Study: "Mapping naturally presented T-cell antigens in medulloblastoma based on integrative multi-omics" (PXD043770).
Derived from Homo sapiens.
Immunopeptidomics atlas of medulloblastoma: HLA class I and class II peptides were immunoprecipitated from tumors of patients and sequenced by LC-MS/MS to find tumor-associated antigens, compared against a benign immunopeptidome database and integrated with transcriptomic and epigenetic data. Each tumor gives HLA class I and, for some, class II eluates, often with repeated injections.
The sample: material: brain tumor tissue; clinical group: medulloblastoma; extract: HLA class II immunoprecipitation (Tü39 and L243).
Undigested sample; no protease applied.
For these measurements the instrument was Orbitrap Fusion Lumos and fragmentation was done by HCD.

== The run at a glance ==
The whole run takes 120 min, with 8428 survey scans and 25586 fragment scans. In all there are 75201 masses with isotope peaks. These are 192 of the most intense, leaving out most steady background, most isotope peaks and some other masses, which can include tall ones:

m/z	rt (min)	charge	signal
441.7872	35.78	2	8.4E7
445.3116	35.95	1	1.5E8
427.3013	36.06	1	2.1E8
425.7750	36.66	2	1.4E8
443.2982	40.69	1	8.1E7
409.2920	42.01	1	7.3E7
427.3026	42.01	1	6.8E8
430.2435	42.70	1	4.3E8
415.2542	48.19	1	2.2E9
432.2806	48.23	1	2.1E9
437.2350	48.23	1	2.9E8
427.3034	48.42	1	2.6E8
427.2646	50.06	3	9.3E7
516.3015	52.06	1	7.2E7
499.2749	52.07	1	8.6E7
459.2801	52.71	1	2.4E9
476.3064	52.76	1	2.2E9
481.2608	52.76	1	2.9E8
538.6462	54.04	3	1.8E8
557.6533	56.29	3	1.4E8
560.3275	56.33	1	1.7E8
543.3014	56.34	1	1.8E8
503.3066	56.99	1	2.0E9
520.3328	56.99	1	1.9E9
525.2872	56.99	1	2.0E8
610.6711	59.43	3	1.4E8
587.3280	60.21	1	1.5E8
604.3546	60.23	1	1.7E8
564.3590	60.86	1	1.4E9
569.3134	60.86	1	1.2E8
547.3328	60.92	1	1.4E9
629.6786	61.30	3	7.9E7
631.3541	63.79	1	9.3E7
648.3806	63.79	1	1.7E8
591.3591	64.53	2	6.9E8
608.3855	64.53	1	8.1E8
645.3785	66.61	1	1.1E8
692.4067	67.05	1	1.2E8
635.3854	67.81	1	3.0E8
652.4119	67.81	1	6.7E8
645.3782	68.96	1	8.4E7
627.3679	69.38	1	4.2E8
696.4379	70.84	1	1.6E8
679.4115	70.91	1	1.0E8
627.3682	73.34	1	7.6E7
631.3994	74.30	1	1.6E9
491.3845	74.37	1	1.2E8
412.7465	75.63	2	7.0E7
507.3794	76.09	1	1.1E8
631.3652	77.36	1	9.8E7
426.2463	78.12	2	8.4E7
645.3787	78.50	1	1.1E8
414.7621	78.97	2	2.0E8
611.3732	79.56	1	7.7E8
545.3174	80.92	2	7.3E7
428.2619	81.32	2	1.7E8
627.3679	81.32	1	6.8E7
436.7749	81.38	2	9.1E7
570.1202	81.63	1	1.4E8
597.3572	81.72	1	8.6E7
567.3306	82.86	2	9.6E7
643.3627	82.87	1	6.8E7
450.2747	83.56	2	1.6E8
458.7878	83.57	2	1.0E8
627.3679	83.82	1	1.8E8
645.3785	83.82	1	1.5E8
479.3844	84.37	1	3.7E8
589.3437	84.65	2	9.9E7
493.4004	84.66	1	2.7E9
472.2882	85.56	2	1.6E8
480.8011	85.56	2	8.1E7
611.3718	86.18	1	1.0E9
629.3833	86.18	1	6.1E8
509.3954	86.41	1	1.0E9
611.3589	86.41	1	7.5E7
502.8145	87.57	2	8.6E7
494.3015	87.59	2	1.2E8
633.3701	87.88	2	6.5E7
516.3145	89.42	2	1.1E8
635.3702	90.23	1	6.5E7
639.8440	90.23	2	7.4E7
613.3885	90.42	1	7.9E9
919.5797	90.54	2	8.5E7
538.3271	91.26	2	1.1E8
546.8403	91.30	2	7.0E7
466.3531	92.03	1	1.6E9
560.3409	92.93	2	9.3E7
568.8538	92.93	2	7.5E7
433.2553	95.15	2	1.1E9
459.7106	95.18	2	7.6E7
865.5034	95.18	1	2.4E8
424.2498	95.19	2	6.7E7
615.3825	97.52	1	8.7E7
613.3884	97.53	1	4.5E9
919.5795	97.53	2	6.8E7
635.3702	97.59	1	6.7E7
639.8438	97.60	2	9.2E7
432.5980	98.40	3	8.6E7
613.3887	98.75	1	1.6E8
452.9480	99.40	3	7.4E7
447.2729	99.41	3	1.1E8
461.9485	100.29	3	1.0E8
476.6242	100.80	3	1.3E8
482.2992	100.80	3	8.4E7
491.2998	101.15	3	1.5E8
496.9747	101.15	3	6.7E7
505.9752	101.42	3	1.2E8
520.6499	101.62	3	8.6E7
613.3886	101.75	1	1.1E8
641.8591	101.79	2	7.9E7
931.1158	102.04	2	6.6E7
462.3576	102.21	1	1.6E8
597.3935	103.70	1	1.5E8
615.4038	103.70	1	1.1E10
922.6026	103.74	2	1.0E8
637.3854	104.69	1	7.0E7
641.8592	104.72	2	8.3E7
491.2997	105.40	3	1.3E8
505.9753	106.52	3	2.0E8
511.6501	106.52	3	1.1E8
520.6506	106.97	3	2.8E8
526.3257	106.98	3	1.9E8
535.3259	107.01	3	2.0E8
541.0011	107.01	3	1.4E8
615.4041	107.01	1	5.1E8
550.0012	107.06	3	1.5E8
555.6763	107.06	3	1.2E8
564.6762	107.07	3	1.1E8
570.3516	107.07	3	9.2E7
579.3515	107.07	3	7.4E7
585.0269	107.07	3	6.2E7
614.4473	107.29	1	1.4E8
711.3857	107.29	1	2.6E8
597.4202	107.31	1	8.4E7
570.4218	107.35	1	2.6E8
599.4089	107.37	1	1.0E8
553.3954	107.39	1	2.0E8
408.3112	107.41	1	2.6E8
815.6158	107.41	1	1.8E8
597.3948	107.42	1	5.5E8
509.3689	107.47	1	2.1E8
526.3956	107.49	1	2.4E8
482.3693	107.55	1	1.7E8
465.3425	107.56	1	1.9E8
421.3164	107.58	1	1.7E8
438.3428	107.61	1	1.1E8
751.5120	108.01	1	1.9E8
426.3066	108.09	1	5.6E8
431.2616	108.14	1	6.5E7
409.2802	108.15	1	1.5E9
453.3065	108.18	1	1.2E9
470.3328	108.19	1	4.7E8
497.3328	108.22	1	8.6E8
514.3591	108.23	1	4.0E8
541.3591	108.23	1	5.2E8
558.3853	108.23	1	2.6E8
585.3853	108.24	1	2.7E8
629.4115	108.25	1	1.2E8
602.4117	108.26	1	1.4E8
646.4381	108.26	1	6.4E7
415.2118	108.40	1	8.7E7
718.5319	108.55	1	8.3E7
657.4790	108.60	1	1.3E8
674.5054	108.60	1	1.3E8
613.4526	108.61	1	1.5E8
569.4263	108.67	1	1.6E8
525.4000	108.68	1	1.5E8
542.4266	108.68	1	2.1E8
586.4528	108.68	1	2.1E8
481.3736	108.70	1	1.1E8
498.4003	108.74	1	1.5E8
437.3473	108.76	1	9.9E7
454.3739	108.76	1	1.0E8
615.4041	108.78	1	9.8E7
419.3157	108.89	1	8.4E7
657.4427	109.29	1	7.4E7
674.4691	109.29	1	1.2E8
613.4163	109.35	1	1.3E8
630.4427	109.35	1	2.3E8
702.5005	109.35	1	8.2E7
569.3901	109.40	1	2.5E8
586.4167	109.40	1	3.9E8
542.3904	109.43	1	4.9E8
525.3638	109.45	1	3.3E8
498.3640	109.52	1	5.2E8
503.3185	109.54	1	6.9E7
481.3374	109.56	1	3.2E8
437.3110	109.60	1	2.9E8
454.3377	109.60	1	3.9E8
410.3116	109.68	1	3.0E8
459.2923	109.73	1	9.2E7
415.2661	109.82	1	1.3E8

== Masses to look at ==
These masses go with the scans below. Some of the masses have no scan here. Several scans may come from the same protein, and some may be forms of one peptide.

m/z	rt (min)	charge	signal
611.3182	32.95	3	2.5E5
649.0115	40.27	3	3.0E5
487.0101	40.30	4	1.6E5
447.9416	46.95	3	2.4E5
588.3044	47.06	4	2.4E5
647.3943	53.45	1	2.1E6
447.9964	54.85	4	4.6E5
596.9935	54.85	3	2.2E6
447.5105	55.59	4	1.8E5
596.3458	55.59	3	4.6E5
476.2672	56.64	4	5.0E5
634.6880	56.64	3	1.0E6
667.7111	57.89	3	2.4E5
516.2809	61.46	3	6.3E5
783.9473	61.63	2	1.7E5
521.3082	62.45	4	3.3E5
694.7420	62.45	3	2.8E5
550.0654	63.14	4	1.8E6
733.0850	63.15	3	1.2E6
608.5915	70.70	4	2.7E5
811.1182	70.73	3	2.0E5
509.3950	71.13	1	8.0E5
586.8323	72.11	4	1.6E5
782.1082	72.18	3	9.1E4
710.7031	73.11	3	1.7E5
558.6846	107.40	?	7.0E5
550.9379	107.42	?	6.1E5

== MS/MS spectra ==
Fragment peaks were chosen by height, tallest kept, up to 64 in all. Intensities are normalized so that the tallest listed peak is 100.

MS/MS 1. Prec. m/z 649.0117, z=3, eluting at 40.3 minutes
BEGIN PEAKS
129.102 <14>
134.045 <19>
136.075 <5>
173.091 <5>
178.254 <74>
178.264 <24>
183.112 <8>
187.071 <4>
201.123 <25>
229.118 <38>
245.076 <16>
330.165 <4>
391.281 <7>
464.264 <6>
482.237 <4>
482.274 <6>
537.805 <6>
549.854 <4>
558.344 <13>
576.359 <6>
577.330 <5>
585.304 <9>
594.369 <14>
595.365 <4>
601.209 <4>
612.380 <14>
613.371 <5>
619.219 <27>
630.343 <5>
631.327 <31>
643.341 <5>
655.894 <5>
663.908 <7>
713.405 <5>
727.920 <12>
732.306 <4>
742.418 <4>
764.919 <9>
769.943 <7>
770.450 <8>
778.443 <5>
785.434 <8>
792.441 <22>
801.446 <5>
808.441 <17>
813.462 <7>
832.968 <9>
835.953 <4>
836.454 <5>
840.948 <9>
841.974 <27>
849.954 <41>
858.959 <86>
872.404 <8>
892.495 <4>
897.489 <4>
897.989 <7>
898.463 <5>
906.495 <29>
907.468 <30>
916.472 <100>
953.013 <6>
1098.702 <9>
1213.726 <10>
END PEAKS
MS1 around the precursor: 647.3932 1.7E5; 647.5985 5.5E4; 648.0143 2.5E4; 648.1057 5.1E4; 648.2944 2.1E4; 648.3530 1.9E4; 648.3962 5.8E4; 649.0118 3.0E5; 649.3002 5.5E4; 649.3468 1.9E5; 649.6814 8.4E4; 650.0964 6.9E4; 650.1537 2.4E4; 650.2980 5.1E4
Interpretation: IDTSTIVRKKALPDSGED, probability 99%
Source protein: Striatin (STRN, O43815)
Fragment assignments:
- 134.045: y1
- 619.219: y6
- 732.306: y7
- 764.919: y14++
- 808.441: y15++
- 858.959: y16++
- 916.472: y17++
- 229.118: b2
- 330.165: b3
- 631.327: b6
- 1213.726: b11
- 663.908: b12++
- 769.943: b14++
- 813.462: b15++
- 841.974: b16++
- 906.495: b17++
- 245.076: y2-H2O
- 601.209: y6-H2O
- 849.954: y16-H2O++
- 907.468: y17-H2O++
- 832.968: b16-H2O++
- 897.489: b17-H2O++
- 897.989: b17-NH3++
- 201.123: a2
- 643.341: parent-NH3+++
- 187.071: int. GE
- 770.450: b14++ isotope

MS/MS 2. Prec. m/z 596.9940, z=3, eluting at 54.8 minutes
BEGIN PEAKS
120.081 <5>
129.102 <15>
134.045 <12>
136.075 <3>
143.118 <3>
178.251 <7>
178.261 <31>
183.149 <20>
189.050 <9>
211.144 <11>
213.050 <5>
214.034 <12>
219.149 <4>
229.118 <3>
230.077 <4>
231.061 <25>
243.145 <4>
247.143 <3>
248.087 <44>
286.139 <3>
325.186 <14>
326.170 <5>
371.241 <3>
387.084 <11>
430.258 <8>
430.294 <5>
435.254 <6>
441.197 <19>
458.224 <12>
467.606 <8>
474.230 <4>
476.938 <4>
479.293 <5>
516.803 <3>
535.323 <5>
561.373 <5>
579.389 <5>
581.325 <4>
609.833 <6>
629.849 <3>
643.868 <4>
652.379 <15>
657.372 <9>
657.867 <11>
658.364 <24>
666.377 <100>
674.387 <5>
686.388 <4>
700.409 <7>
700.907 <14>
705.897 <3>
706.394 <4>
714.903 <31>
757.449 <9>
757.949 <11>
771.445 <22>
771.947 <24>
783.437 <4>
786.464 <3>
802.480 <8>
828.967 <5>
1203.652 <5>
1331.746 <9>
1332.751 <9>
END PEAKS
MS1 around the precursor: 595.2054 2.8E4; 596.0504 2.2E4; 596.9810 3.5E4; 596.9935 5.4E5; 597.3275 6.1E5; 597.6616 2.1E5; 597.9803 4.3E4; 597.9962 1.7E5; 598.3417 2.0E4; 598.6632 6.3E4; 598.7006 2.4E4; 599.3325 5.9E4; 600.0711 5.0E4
Interpretation: KNKTWKFVEGLPIND, probability 99%
Source protein: Malate dehydrogenase, cytoplasmic (MDH1, P40925)
Fragment assignments:
- 134.045: y1
- 248.087: y2
- 458.224: y4
- 243.145: b2
- 371.241: b3
- 658.364: b5
- 786.464: b6
- 516.803: b8++
- 581.325: b9++
- 609.833: b10++
- 1331.746: b11
- 666.377: b11++
- 714.903: b12++
- 771.445: b13++
- 230.077: y2-H2O
- 231.061: y2-NH3
- 441.197: y4-NH3
- 657.372: b11-H2O++
- 657.867: b11-NH3++
- 705.897: b12-H2O++
- 706.394: b12-NH3++
- 183.149: int. LP-CO
- 211.144: int. LP
- 219.149: int. FV-CO
- 229.118: int. VE
- 247.143: int. FV
- 286.139: int. VEG
- 325.186: int. PIN
- 120.081: imm F
- 771.947: b13++ isotope
- 1332.751: b11 isotope

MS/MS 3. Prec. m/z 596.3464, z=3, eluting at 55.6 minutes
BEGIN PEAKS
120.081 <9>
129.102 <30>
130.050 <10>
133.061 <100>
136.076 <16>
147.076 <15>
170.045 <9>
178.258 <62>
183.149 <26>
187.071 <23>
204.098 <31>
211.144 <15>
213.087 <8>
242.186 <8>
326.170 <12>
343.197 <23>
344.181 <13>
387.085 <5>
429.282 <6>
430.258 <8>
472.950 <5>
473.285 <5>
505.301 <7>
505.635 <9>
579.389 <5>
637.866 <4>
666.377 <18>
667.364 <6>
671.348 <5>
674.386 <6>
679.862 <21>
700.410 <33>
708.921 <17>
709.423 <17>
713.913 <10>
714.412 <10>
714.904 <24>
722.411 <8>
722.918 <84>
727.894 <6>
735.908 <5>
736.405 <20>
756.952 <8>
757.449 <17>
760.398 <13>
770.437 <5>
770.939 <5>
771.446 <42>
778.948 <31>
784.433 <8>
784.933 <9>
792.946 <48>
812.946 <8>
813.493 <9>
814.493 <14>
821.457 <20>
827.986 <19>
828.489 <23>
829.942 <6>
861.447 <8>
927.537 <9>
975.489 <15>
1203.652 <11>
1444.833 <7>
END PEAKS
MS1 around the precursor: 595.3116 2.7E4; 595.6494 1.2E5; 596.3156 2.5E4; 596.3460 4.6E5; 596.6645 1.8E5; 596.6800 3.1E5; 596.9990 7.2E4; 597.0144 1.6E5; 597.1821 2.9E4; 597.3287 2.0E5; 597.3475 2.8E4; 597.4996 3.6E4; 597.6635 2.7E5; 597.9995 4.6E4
Interpretation: IKNKTWKFVEGLPIN, probability 90%
Source protein: Malate dehydrogenase, cytoplasmic (MDH1, P40925)
Fragment assignments:
- 133.061: y1
- 343.197: y3
- 242.186: b2
- 771.446: b6
- 637.866: b10++
- 666.377: b11++
- 1444.833: b12
- 722.918: b12++
- 827.986: b14++
- 326.170: y3-NH3
- 713.913: b12-H2O++
- 714.412: b12-NH3++
- 120.081: imm F
- 828.489: b14++ isotope
Another precursor seems to contribute: IERPTYTNLNRLIGQ (3+, m/z 596.66): y1 147.076, y2 204.098, y6 700.410, b6 760.398, y7 813.493, b7 861.447, y8 927.537, b8 975.489

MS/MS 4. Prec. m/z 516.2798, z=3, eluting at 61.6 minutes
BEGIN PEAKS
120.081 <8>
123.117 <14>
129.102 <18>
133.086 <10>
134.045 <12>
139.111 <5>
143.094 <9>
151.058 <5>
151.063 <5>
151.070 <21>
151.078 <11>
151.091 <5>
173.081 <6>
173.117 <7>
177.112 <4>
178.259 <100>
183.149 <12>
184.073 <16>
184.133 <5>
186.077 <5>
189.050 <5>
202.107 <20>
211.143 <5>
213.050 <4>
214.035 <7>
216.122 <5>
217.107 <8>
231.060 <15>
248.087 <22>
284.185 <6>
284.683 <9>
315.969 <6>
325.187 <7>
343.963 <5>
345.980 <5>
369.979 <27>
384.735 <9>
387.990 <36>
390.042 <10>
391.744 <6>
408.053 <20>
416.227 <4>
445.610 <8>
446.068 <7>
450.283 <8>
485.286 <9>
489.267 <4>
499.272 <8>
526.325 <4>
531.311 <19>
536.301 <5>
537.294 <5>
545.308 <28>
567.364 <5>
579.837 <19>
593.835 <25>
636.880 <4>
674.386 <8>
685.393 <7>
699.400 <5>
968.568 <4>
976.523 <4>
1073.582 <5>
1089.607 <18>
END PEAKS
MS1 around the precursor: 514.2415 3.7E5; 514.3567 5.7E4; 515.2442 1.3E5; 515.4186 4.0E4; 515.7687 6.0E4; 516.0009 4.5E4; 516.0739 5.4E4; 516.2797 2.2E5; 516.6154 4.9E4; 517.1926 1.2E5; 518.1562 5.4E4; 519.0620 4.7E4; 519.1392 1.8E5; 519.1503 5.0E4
Compared with scan 2, the neutral mass is about 242.14 Da lighter. Recurring here: that scan's y1 and y2. Moved by the same mass, divided by the ion's charge: that scan's b5 to 416.227 (b3 here), b11 to 1089.607 (b9 here), b11++ to 545.308 (b9++ here), b12++ to 593.835 (b10++ here).
Interpretation: KTWKFVEGLPIND, probability 99%
Source protein: Malate dehydrogenase, cytoplasmic (MDH1, P40925)
Fragment assignments:
- 134.045: y1
- 248.087: y2
- 416.227: b3
- 976.523: b8
- 1089.607: b9
- 545.308: b9++
- 593.835: b10++
- 231.060: y2-NH3
- 536.301: b9-H2O++
- 120.081: imm F

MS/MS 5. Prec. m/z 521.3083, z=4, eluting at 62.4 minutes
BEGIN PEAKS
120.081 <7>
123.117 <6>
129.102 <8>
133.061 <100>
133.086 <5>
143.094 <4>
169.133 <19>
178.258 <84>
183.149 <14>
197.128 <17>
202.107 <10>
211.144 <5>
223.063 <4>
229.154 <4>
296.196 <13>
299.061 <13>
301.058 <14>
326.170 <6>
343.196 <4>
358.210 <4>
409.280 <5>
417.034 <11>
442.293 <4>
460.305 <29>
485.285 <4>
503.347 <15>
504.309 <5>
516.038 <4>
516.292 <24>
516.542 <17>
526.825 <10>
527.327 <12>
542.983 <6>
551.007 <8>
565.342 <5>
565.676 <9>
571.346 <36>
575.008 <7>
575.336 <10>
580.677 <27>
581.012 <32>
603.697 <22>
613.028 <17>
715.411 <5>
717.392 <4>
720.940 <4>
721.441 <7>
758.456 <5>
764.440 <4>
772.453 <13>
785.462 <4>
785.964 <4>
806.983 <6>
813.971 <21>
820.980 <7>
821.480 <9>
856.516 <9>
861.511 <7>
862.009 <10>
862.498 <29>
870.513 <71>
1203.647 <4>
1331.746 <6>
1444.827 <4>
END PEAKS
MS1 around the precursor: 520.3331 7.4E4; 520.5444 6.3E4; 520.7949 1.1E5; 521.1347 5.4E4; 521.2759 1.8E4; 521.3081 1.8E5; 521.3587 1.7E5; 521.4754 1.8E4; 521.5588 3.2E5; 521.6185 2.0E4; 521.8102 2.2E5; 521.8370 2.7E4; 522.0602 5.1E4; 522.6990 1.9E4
Compared with scan 3, this peptide measures about 295.19 Da heavier. Shared peaks include that scan's y1 and y3. Shifted by that mass, divided by the ion's charge: that scan's b10++ to 785.462 (b13++ here), b11++ to 813.971 (b14++ here), b12++ to 870.513 (b15++ here).
Interpretation: PVVIKNKTWKFVEGLPIN, probability 99%
Source protein: Malate dehydrogenase, cytoplasmic (MDH1, P40925)
Fragment assignments:
- 133.061: y1
- 343.196: y3
- 197.128: b2
- 296.196: b3
- 409.280: b4
- 720.940: b12++
- 785.462: b13++
- 813.971: b14++
- 542.983: b14+++
- 870.513: b15++
- 580.677: b15+++
- 613.028: b16+++
- 326.170: y3-NH3
- 861.511: b15-H2O++
- 169.133: a2
- 120.081: imm F
- 581.012: b15+++ isotope
- 785.964: b13++ isotope
- 862.009: b15-H2O++ isotope

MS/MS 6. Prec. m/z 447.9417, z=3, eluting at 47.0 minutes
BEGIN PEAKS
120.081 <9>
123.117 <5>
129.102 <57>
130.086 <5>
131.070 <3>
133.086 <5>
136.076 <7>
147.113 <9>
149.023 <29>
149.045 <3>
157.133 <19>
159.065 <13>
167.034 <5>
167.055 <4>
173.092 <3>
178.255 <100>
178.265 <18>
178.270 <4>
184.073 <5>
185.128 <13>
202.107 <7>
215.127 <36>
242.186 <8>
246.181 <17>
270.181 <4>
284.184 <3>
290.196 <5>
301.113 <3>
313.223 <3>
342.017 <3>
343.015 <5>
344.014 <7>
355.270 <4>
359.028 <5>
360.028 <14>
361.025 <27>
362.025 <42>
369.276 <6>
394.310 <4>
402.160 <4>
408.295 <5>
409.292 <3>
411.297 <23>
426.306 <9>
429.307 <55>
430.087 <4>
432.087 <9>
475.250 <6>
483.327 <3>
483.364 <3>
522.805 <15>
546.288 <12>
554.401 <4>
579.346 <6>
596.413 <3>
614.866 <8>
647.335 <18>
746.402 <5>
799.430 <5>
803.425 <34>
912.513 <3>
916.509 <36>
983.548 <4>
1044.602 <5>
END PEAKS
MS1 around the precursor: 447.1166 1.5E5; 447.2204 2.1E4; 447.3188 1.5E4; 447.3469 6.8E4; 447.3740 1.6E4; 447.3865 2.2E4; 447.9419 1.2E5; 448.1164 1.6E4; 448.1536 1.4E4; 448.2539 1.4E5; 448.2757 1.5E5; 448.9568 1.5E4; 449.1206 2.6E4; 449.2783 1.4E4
Interpretation: IALKLGVTANDVK, probability 99%
Source protein: Malate dehydrogenase, cytoplasmic (MDH1, P40925)
Fragment assignments:
- 147.113: y1
- 246.181: y2
- 475.250: y4
- 546.288: y5
- 647.335: y6
- 746.402: y7
- 803.425: y8
- 916.509: y9
- 1044.602: y10
- 522.805: y10++
- 579.346: y11++
- 614.866: y12++
- 185.128: b2
- 426.306: b4
- 596.413: b6
- 129.102: y1-H2O
- 130.086: y1-NH3
- 408.295: b4-H2O
- 290.196: b6-NH3++
- 157.133: a2
- 270.181: int. LGV
- 301.113: int. AND
- 313.223: int. ALK
- 355.270: int. LKL
- 402.160: int. TAND

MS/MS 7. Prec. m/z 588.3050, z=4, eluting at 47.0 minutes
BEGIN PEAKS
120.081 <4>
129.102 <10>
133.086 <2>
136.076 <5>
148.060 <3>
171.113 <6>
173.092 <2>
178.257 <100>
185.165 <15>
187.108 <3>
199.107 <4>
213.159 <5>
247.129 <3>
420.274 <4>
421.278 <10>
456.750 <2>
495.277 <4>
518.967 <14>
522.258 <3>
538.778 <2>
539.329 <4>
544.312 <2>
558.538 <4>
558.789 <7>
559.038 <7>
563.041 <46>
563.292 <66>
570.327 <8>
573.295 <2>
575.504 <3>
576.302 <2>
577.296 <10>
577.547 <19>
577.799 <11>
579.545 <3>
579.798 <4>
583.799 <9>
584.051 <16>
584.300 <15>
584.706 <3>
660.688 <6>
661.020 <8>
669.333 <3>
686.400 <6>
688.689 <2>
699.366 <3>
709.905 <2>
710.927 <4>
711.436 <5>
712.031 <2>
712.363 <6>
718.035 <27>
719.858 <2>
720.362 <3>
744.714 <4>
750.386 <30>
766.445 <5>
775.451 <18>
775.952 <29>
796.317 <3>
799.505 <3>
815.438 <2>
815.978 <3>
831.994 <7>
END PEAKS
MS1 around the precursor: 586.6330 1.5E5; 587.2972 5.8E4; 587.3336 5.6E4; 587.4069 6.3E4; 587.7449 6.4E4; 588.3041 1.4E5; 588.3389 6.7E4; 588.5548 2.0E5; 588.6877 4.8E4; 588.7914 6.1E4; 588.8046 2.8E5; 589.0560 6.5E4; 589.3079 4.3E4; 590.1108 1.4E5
Interpretation: TPGDFYDRRTTKPEFLRPGP, probability 90%
Source protein: Girdin (CCDC88A, Q3V6T2)
Fragment assignments:
- 173.092: y2
- 539.329: y5
- 686.400: y6
- 815.438: y7
- 456.750: y8++
- 518.967: y13+++
- 660.688: y16+++
- 718.035: y18+++
- 538.778: y18++++
- 750.386: y19+++
- 563.041: y19++++
- 199.107: b2
- 796.317: b7
- 719.858: b12++
- 171.113: a2
- 583.799: parent-H2O++++
- 584.051: parent-NH3++++
- 120.081: imm F
- 136.076: imm Y
- 563.292: y19++++ isotope
- 584.300: parent-NH3++++ isotope
- 661.020: y16+++ isotope
- 720.362: b12++ isotope

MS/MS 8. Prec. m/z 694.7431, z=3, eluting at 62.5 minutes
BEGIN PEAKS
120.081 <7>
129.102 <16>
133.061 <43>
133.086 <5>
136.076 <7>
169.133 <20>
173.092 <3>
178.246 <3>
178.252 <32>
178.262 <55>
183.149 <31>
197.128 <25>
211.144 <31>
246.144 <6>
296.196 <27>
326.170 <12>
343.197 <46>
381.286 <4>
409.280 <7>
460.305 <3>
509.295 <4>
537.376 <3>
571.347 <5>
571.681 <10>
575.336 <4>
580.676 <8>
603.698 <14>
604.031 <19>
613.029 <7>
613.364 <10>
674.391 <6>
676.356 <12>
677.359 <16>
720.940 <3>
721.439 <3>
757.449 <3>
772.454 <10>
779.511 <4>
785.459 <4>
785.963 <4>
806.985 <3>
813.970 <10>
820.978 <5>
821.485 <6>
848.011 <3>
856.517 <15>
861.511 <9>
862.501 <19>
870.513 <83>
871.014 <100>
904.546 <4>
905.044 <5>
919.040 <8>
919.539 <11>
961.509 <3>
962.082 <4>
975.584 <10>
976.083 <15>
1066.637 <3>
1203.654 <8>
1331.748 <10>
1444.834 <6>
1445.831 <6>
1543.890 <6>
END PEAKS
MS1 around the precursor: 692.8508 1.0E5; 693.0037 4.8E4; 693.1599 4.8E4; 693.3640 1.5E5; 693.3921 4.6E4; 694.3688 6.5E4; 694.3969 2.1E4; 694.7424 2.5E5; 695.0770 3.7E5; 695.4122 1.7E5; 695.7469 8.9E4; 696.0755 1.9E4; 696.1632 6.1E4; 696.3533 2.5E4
Same neutral mass as scan 5, at another charge and at about the same time. The peaks in common include scan 5's b3, b4, b12++, b13++, b14++, b15++, y1 and y3.
Interpretation: PVVIKNKTWKFVEGLPIN, probability 99%
Source protein: Malate dehydrogenase, cytoplasmic (MDH1, P40925)
Fragment assignments:
- 133.061: y1
- 246.144: y2
- 343.197: y3
- 197.128: b2
- 296.196: b3
- 409.280: b4
- 537.376: b5
- 779.511: b7
- 1066.637: b9
- 720.940: b12++
- 785.459: b13++
- 813.970: b14++
- 870.513: b15++
- 919.040: b16++
- 975.584: b17++
- 326.170: y3-NH3
- 861.511: b15-H2O++
- 169.133: a2
- 381.286: a4
- 120.081: imm F
- 721.439: b12++ isotope
- 785.963: b13++ isotope
- 871.014: b15++ isotope
- 919.539: b16++ isotope
- 976.083: b17++ isotope

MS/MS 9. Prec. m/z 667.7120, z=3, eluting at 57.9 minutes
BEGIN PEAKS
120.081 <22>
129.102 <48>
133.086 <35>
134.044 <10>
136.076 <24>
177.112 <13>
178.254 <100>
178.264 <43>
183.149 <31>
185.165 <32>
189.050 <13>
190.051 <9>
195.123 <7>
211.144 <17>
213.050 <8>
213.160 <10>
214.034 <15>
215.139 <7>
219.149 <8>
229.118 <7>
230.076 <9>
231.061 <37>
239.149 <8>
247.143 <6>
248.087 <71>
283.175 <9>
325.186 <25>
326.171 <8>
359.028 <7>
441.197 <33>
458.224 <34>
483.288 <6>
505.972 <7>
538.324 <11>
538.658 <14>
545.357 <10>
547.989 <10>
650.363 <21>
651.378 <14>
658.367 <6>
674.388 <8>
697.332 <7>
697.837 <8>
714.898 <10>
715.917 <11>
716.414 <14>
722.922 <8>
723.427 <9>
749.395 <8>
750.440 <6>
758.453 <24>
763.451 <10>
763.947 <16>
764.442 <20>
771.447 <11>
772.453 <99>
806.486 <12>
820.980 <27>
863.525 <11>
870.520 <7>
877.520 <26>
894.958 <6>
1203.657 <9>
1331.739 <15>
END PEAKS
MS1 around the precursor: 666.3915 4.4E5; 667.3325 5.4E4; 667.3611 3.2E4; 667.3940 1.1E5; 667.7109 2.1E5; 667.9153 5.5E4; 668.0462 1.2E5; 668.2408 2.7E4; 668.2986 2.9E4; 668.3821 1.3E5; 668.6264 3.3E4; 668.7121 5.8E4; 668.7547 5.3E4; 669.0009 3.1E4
Against scan 2, this peptide measures about 212.15 Da heavier. Recurring here: that scan's y1, y2 and y4. Shifted by that mass, divided by the ion's charge: scan 2's b5 to 870.520 (b7 here), b10++ to 715.917 (b12++ here), b11++ to 772.453 (b13++ here), b12++ to 820.980 (b14++ here), b13++ to 877.520 (b15++ here).
Interpretation: VIKNKTWKFVEGLPIND, probability 90%
Source protein: Malate dehydrogenase, cytoplasmic (MDH1, P40925)
Fragment assignments:
- 134.044: y1
- 248.087: y2
- 458.224: y4
- 213.160: b2
- 870.520: b7
- 715.917: b12++
- 772.453: b13++
- 820.980: b14++
- 877.520: b15++
- 230.076: y2-H2O
- 231.061: y2-NH3
- 441.197: y4-NH3
- 219.149: b4-H2O++
- 763.451: b13-H2O++
- 763.947: b13-NH3++
- 185.165: a2
- 325.186: int. PIN
- 120.081: imm F
- 716.414: b12++ isotope
- 764.442: b13-NH3++ isotope

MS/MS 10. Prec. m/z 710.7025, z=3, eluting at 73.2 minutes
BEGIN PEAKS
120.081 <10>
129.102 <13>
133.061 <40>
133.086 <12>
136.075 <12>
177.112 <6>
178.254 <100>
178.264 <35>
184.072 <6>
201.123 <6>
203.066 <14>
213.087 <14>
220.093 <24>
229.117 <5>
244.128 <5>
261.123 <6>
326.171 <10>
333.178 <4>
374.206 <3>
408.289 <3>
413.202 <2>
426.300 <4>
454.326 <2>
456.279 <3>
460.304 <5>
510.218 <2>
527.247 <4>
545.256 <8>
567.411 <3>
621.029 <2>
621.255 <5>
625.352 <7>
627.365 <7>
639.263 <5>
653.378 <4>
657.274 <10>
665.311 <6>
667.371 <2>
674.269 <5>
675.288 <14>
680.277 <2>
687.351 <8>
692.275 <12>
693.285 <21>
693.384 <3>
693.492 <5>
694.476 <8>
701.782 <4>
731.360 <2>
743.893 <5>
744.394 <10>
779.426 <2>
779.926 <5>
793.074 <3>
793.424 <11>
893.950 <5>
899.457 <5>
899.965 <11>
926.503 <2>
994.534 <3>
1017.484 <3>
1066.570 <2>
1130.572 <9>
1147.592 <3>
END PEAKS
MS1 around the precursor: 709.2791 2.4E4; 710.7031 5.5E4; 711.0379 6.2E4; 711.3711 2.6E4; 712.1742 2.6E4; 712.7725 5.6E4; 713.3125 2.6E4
Interpretation: YPLPHM(ox)YVIKDLVPDLSN, probability 99%
Source protein: Succinate dehydrogenase [ubiquinone] iron-sulfur subunit, mitochondrial (SDHB, P21912)
Fragment assignments:
- 133.061: y1
- 220.093: y2
- 333.178: y3
- 545.256: y5
- 261.123: b2
- 374.206: b3
- 1017.484: b8
- 1130.572: b9
- 687.351: b11++
- 743.893: b12++
- 793.424: b13++
- 899.457: b15++
- 203.066: y2-NH3
- 527.247: y5-H2O
- 1066.570: b9-CH4SO
- 326.171: int. PDL
- 413.202: int. PDLS
- 456.279: int. VIKD
- 136.075: imm Y

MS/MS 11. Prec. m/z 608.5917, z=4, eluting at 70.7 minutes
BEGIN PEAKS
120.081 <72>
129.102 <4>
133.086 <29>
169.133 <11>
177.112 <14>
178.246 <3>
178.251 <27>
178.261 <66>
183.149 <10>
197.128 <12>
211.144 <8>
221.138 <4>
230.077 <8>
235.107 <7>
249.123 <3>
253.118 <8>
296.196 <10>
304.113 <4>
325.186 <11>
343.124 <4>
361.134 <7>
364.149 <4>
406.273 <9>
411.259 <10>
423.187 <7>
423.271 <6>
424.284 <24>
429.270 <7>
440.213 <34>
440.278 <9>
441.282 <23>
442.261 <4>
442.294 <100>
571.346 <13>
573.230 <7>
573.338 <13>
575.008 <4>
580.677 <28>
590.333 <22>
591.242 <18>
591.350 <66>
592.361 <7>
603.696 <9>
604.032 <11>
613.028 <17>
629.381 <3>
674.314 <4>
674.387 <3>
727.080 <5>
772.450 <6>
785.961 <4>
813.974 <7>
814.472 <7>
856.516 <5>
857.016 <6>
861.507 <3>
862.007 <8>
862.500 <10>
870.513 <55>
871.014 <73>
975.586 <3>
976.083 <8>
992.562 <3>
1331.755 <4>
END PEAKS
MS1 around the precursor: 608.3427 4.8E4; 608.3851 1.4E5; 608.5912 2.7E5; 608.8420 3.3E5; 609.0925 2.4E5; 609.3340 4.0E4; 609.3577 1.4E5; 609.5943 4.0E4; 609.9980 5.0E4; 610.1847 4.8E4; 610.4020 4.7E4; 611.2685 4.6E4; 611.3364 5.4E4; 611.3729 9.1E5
Against scan 8, this peptide measures about 349.13 Da heavier. Shared peaks include that scan's b2, b3, b14++, b15++ and b17++.
Interpretation: PVVIKNKTWKFVEGLPINDFS, probability 90%
Source protein: Malate dehydrogenase, cytoplasmic (MDH1, P40925)
Fragment assignments:
- 253.118: y2
- 197.128: b2
- 296.196: b3
- 813.974: b14++
- 870.513: b15++
- 580.677: b15+++
- 613.028: b16+++
- 975.586: b17++
- 727.080: b19+++
- 235.107: y2-H2O
- 674.314: y6-H2O
- 861.507: b15-H2O++
- 862.007: b15-NH3++
- 169.133: a2
- 325.186: int. PIN
- 440.213: int. PIND
- 120.081: imm F
- 814.472: b14++ isotope
- 871.014: b15++ isotope

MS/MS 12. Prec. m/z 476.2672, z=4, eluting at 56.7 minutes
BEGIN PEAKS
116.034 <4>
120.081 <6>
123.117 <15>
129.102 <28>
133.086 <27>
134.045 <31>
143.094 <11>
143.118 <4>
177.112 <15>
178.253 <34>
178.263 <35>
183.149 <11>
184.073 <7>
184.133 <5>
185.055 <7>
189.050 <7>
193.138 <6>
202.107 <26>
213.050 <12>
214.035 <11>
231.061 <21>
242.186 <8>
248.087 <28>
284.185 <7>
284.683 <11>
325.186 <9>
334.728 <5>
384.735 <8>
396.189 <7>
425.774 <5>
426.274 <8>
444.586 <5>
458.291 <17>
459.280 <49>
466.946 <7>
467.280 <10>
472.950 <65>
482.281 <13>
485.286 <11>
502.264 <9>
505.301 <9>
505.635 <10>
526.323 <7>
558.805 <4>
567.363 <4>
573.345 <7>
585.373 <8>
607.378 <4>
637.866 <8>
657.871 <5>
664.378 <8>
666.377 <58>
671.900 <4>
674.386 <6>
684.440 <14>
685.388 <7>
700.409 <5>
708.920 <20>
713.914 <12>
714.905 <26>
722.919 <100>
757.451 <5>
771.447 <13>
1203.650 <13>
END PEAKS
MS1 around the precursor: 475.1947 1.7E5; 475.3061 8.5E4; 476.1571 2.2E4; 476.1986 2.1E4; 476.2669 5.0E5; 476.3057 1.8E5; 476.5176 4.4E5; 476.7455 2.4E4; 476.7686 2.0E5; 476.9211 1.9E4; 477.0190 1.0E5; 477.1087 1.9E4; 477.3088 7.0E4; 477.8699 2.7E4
Compared with scan 9, the neutral mass is about 99.07 Da lighter. Shared peaks include scan 9's y1 and y2. Moved by the same mass, divided by the ion's charge: that scan's b7 to 771.447 (b6 here), b12++ to 666.377 (b11++ here), b13++ to 722.919 (b12++ here).
Interpretation: IKNKTWKFVEGLPIND, probability 99%
Source protein: Malate dehydrogenase, cytoplasmic (MDH1, P40925)
Fragment assignments:
- 134.045: y1
- 248.087: y2
- 242.186: b2
- 585.373: b5
- 771.447: b6
- 573.345: b9++
- 637.866: b10++
- 666.377: b11++
- 444.586: b11+++
- 722.919: b12++
- 482.281: b12+++
- 116.034: y1-H2O
- 231.061: y2-NH3
- 567.363: b5-H2O
- 284.185: b5-H2O++
- 713.914: b12-H2O++
- 325.186: int. PIN
- 120.081: imm F

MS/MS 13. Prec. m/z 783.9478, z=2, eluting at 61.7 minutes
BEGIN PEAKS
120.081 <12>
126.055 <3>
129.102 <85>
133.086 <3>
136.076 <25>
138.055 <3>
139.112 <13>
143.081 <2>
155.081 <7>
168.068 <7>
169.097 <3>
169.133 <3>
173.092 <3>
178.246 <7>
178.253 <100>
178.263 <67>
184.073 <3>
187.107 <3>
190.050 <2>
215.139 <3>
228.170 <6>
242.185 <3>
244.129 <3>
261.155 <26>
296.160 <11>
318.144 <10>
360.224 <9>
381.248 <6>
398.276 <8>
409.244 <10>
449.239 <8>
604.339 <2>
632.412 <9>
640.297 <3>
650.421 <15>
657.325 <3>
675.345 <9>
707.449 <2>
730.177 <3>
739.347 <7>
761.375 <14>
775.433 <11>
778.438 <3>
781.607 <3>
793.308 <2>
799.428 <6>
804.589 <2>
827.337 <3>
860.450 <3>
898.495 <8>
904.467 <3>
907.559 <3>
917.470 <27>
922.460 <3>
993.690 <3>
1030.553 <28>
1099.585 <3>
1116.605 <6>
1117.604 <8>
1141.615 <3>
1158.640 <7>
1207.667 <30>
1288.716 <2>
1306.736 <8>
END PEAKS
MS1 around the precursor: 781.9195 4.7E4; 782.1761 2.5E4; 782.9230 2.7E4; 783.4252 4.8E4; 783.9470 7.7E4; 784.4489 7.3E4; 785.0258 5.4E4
Interpretation: (pyro)-QIALKLGVTANDVKN, probability 99%
Source protein: Malate dehydrogenase, cytoplasmic (MDH1, P40925)
Fragment assignments:
- 261.155: y2
- 360.224: y3
- 761.375: y7
- 860.450: y8
- 917.470: y9
- 1030.553: y10
- 1158.640: y11
- 296.160: b3
- 409.244: b4
- 650.421: b6
- 707.449: b7
- 907.559: b9
- 1207.667: b12
- 604.339: b12++
- 1306.736: b13
- 244.129: y2-NH3
- 1141.615: y11-NH3
- 632.412: b6-H2O
- 1288.716: b13-H2O
- 381.248: a4
- 775.433: parent-NH3++
- 398.276: int. KLGV

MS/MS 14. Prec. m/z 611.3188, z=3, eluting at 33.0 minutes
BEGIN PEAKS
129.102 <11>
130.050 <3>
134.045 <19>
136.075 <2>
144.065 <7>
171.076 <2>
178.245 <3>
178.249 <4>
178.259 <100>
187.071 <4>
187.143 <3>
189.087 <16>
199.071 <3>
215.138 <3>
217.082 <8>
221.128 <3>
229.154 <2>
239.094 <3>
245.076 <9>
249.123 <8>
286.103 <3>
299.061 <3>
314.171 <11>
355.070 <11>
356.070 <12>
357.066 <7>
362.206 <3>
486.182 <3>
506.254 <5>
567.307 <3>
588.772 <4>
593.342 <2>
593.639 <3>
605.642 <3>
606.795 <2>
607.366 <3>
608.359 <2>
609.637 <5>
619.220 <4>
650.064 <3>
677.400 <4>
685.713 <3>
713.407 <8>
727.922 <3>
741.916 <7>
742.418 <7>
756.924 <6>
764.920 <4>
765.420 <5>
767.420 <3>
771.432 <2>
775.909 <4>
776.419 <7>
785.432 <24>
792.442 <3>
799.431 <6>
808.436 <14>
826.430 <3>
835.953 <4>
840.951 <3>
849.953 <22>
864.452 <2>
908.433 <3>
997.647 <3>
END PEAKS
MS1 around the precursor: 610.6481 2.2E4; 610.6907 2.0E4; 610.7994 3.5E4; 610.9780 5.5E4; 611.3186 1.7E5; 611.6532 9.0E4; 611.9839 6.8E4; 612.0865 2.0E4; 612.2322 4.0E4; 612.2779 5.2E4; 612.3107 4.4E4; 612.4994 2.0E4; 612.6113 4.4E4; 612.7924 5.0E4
Relative to scan 1, this peptide measures about 113.08 Da lighter. Shared peaks include scan 1's y1, y6, y14++ and y15++. Moved by the same mass, divided by the ion's charge: that scan's b3 to 217.082 (b2 here), b12++ to 607.366 (b11++ here), b14++ to 713.407 (b13++ here), b15++ to 756.924 (b14++ here), b16++ to 785.432 (b15++ here).
Interpretation: DTSTIVRKKALPDSGED, probability 90%
Source protein: Striatin (STRN, O43815)
Fragment assignments:
- 134.045: y1
- 619.220: y6
- 764.920: y14++
- 808.436: y15++
- 217.082: b2
- 607.366: b11++
- 713.407: b13++
- 756.924: b14++
- 785.432: b15++
- 849.953: b16++
- 245.076: y2-H2O
- 799.431: y15-H2O++
- 199.071: b2-H2O
- 286.103: b3-H2O
- 840.951: b16-H2O++
- 189.087: a2
- 605.642: parent-NH3+++
- 486.182: int. PDSGE
- 765.420: y14++ isotope

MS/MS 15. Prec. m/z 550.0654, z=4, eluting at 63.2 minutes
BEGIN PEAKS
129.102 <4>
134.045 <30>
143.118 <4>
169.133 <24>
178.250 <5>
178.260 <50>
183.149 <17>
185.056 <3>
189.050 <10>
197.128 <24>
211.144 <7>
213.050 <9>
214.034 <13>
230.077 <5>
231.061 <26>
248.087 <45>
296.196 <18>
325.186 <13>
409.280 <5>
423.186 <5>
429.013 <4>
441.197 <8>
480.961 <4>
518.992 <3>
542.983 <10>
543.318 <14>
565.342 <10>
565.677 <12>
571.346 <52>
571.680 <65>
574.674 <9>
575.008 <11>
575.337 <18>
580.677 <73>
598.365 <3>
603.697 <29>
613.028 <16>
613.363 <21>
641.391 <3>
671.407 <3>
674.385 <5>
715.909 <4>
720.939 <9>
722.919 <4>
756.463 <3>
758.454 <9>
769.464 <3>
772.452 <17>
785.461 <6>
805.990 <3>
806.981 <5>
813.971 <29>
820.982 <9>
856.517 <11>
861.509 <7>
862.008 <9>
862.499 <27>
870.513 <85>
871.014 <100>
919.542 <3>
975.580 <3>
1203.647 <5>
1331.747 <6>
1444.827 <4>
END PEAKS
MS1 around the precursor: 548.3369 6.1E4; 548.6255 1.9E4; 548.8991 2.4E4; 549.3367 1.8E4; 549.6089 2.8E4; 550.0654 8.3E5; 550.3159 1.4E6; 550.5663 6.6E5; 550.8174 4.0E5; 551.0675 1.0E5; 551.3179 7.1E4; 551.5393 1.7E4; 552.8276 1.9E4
Relative to scan 8, the neutral mass is about 115.03 Da heavier. Shared peaks include scan 8's b2, b3, b4, b12++, b13++, b14++, b15++ and b17++. Shifted by that mass: scan 8's y1 to 248.087 (y2 here).
Interpretation: PVVIKNKTWKFVEGLPIND, probability 99%
Source protein: Malate dehydrogenase, cytoplasmic (MDH1, P40925)
Fragment assignments:
- 134.045: y1
- 248.087: y2
- 197.128: b2
- 296.196: b3
- 409.280: b4
- 671.407: b11++
- 720.939: b12++
- 480.961: b12+++
- 785.461: b13++
- 813.971: b14++
- 542.983: b14+++
- 870.513: b15++
- 580.677: b15+++
- 613.028: b16+++
- 975.580: b17++
- 230.077: y2-H2O
- 231.061: y2-NH3
- 441.197: y4-NH3
- 861.509: b15-H2O++
- 862.008: b15-NH3++
- 169.133: a2
- 183.149: int. LP-CO
- 211.144: int. LP
- 325.186: int. PIN
- 543.318: b14+++ isotope
- 613.363: b16+++ isotope
- 871.014: b15++ isotope

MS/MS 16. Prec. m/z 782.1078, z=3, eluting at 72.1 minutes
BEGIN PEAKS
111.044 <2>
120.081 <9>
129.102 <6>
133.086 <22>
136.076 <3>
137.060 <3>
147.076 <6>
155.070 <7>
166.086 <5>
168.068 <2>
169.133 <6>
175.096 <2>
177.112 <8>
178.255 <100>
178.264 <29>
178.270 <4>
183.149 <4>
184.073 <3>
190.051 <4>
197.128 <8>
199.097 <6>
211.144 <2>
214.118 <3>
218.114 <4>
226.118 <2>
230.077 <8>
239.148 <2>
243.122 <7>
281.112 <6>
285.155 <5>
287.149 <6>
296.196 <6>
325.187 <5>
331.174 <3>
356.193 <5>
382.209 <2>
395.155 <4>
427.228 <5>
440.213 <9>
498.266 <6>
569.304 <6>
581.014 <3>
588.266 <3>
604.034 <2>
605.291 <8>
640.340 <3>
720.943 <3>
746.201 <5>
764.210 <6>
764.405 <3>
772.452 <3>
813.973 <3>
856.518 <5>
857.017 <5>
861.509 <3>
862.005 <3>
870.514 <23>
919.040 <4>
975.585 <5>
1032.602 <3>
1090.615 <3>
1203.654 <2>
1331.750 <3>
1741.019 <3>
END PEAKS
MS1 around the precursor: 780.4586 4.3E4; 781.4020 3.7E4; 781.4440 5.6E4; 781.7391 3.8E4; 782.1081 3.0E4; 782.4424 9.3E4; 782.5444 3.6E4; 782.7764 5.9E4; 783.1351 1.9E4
Compared with scan 11, this peptide measures about 87.04 Da lighter. Recurring here: scan 11's b2, b3, b14++, b15++ and b17++. Shifted by that mass: that scan's y2 to 166.086 (y1 here).
Interpretation: PVVIKNKTWKFVEGLPINDF, probability 90%
Source protein: Malate dehydrogenase, cytoplasmic (MDH1, P40925)
Fragment assignments:
- 166.086: y1
- 281.112: y2
- 395.155: y3
- 605.291: y5
- 197.128: b2
- 296.196: b3
- 720.943: b12++
- 813.973: b14++
- 870.514: b15++
- 919.040: b16++
- 975.585: b17++
- 1032.602: b18++
- 588.266: y5-NH3
- 861.509: b15-H2O++
- 862.005: b15-NH3++
- 169.133: a2
- 325.187: int. PIN
- 440.213: int. PIND
- 120.081: imm F

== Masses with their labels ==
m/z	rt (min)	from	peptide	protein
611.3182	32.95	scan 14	DTSTIVRKKALPDSGED	STRN
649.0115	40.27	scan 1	IDTSTIVRKKALPDSGED	STRN
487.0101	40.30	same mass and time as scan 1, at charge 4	IDTSTIVRKKALPDSGED	STRN
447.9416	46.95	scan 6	IALKLGVTANDVK	MDH1
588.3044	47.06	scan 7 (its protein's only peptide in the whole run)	TPGDFYDRRTTKPEFLRPGP	CCDC88A (rests on one peptide)
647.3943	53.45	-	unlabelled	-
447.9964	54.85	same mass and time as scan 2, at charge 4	KNKTWKFVEGLPIND	MDH1
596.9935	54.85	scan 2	KNKTWKFVEGLPIND	MDH1
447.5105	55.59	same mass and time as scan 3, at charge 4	IKNKTWKFVEGLPIN	MDH1
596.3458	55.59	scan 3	IKNKTWKFVEGLPIN	MDH1
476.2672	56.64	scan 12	IKNKTWKFVEGLPIND	MDH1
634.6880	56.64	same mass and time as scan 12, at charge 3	IKNKTWKFVEGLPIND	MDH1
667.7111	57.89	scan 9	VIKNKTWKFVEGLPIND	MDH1
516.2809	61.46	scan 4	KTWKFVEGLPIND	MDH1
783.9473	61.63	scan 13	(pyro)-QIALKLGVTANDVKN	MDH1
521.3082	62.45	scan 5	PVVIKNKTWKFVEGLPIN	MDH1
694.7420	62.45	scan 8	PVVIKNKTWKFVEGLPIN	MDH1
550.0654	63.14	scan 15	PVVIKNKTWKFVEGLPIND	MDH1
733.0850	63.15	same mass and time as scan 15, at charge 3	PVVIKNKTWKFVEGLPIND	MDH1
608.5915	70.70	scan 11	PVVIKNKTWKFVEGLPINDFS	MDH1
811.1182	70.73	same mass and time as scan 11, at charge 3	PVVIKNKTWKFVEGLPINDFS	MDH1
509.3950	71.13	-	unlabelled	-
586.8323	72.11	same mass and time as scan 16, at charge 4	PVVIKNKTWKFVEGLPINDF	MDH1
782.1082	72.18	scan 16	PVVIKNKTWKFVEGLPINDF	MDH1
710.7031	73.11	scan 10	YPLPHM(ox)YVIKDLVPDLSN	SDHB
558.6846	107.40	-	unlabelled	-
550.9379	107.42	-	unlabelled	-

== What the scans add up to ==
- Scans 1 and 14: 2 peptides of Striatin (STRN, O43815). These scans cover residues 261-278 of its 780 residues.
- Scans 2, 3, 4, 5, 6, 8, 9, 11, 12, 13, 15 and 16: 11 peptides of Malate dehydrogenase, cytoplasmic (MDH1, P40925). These scans cover residues 166-180 and 289-309 of its 334 residues.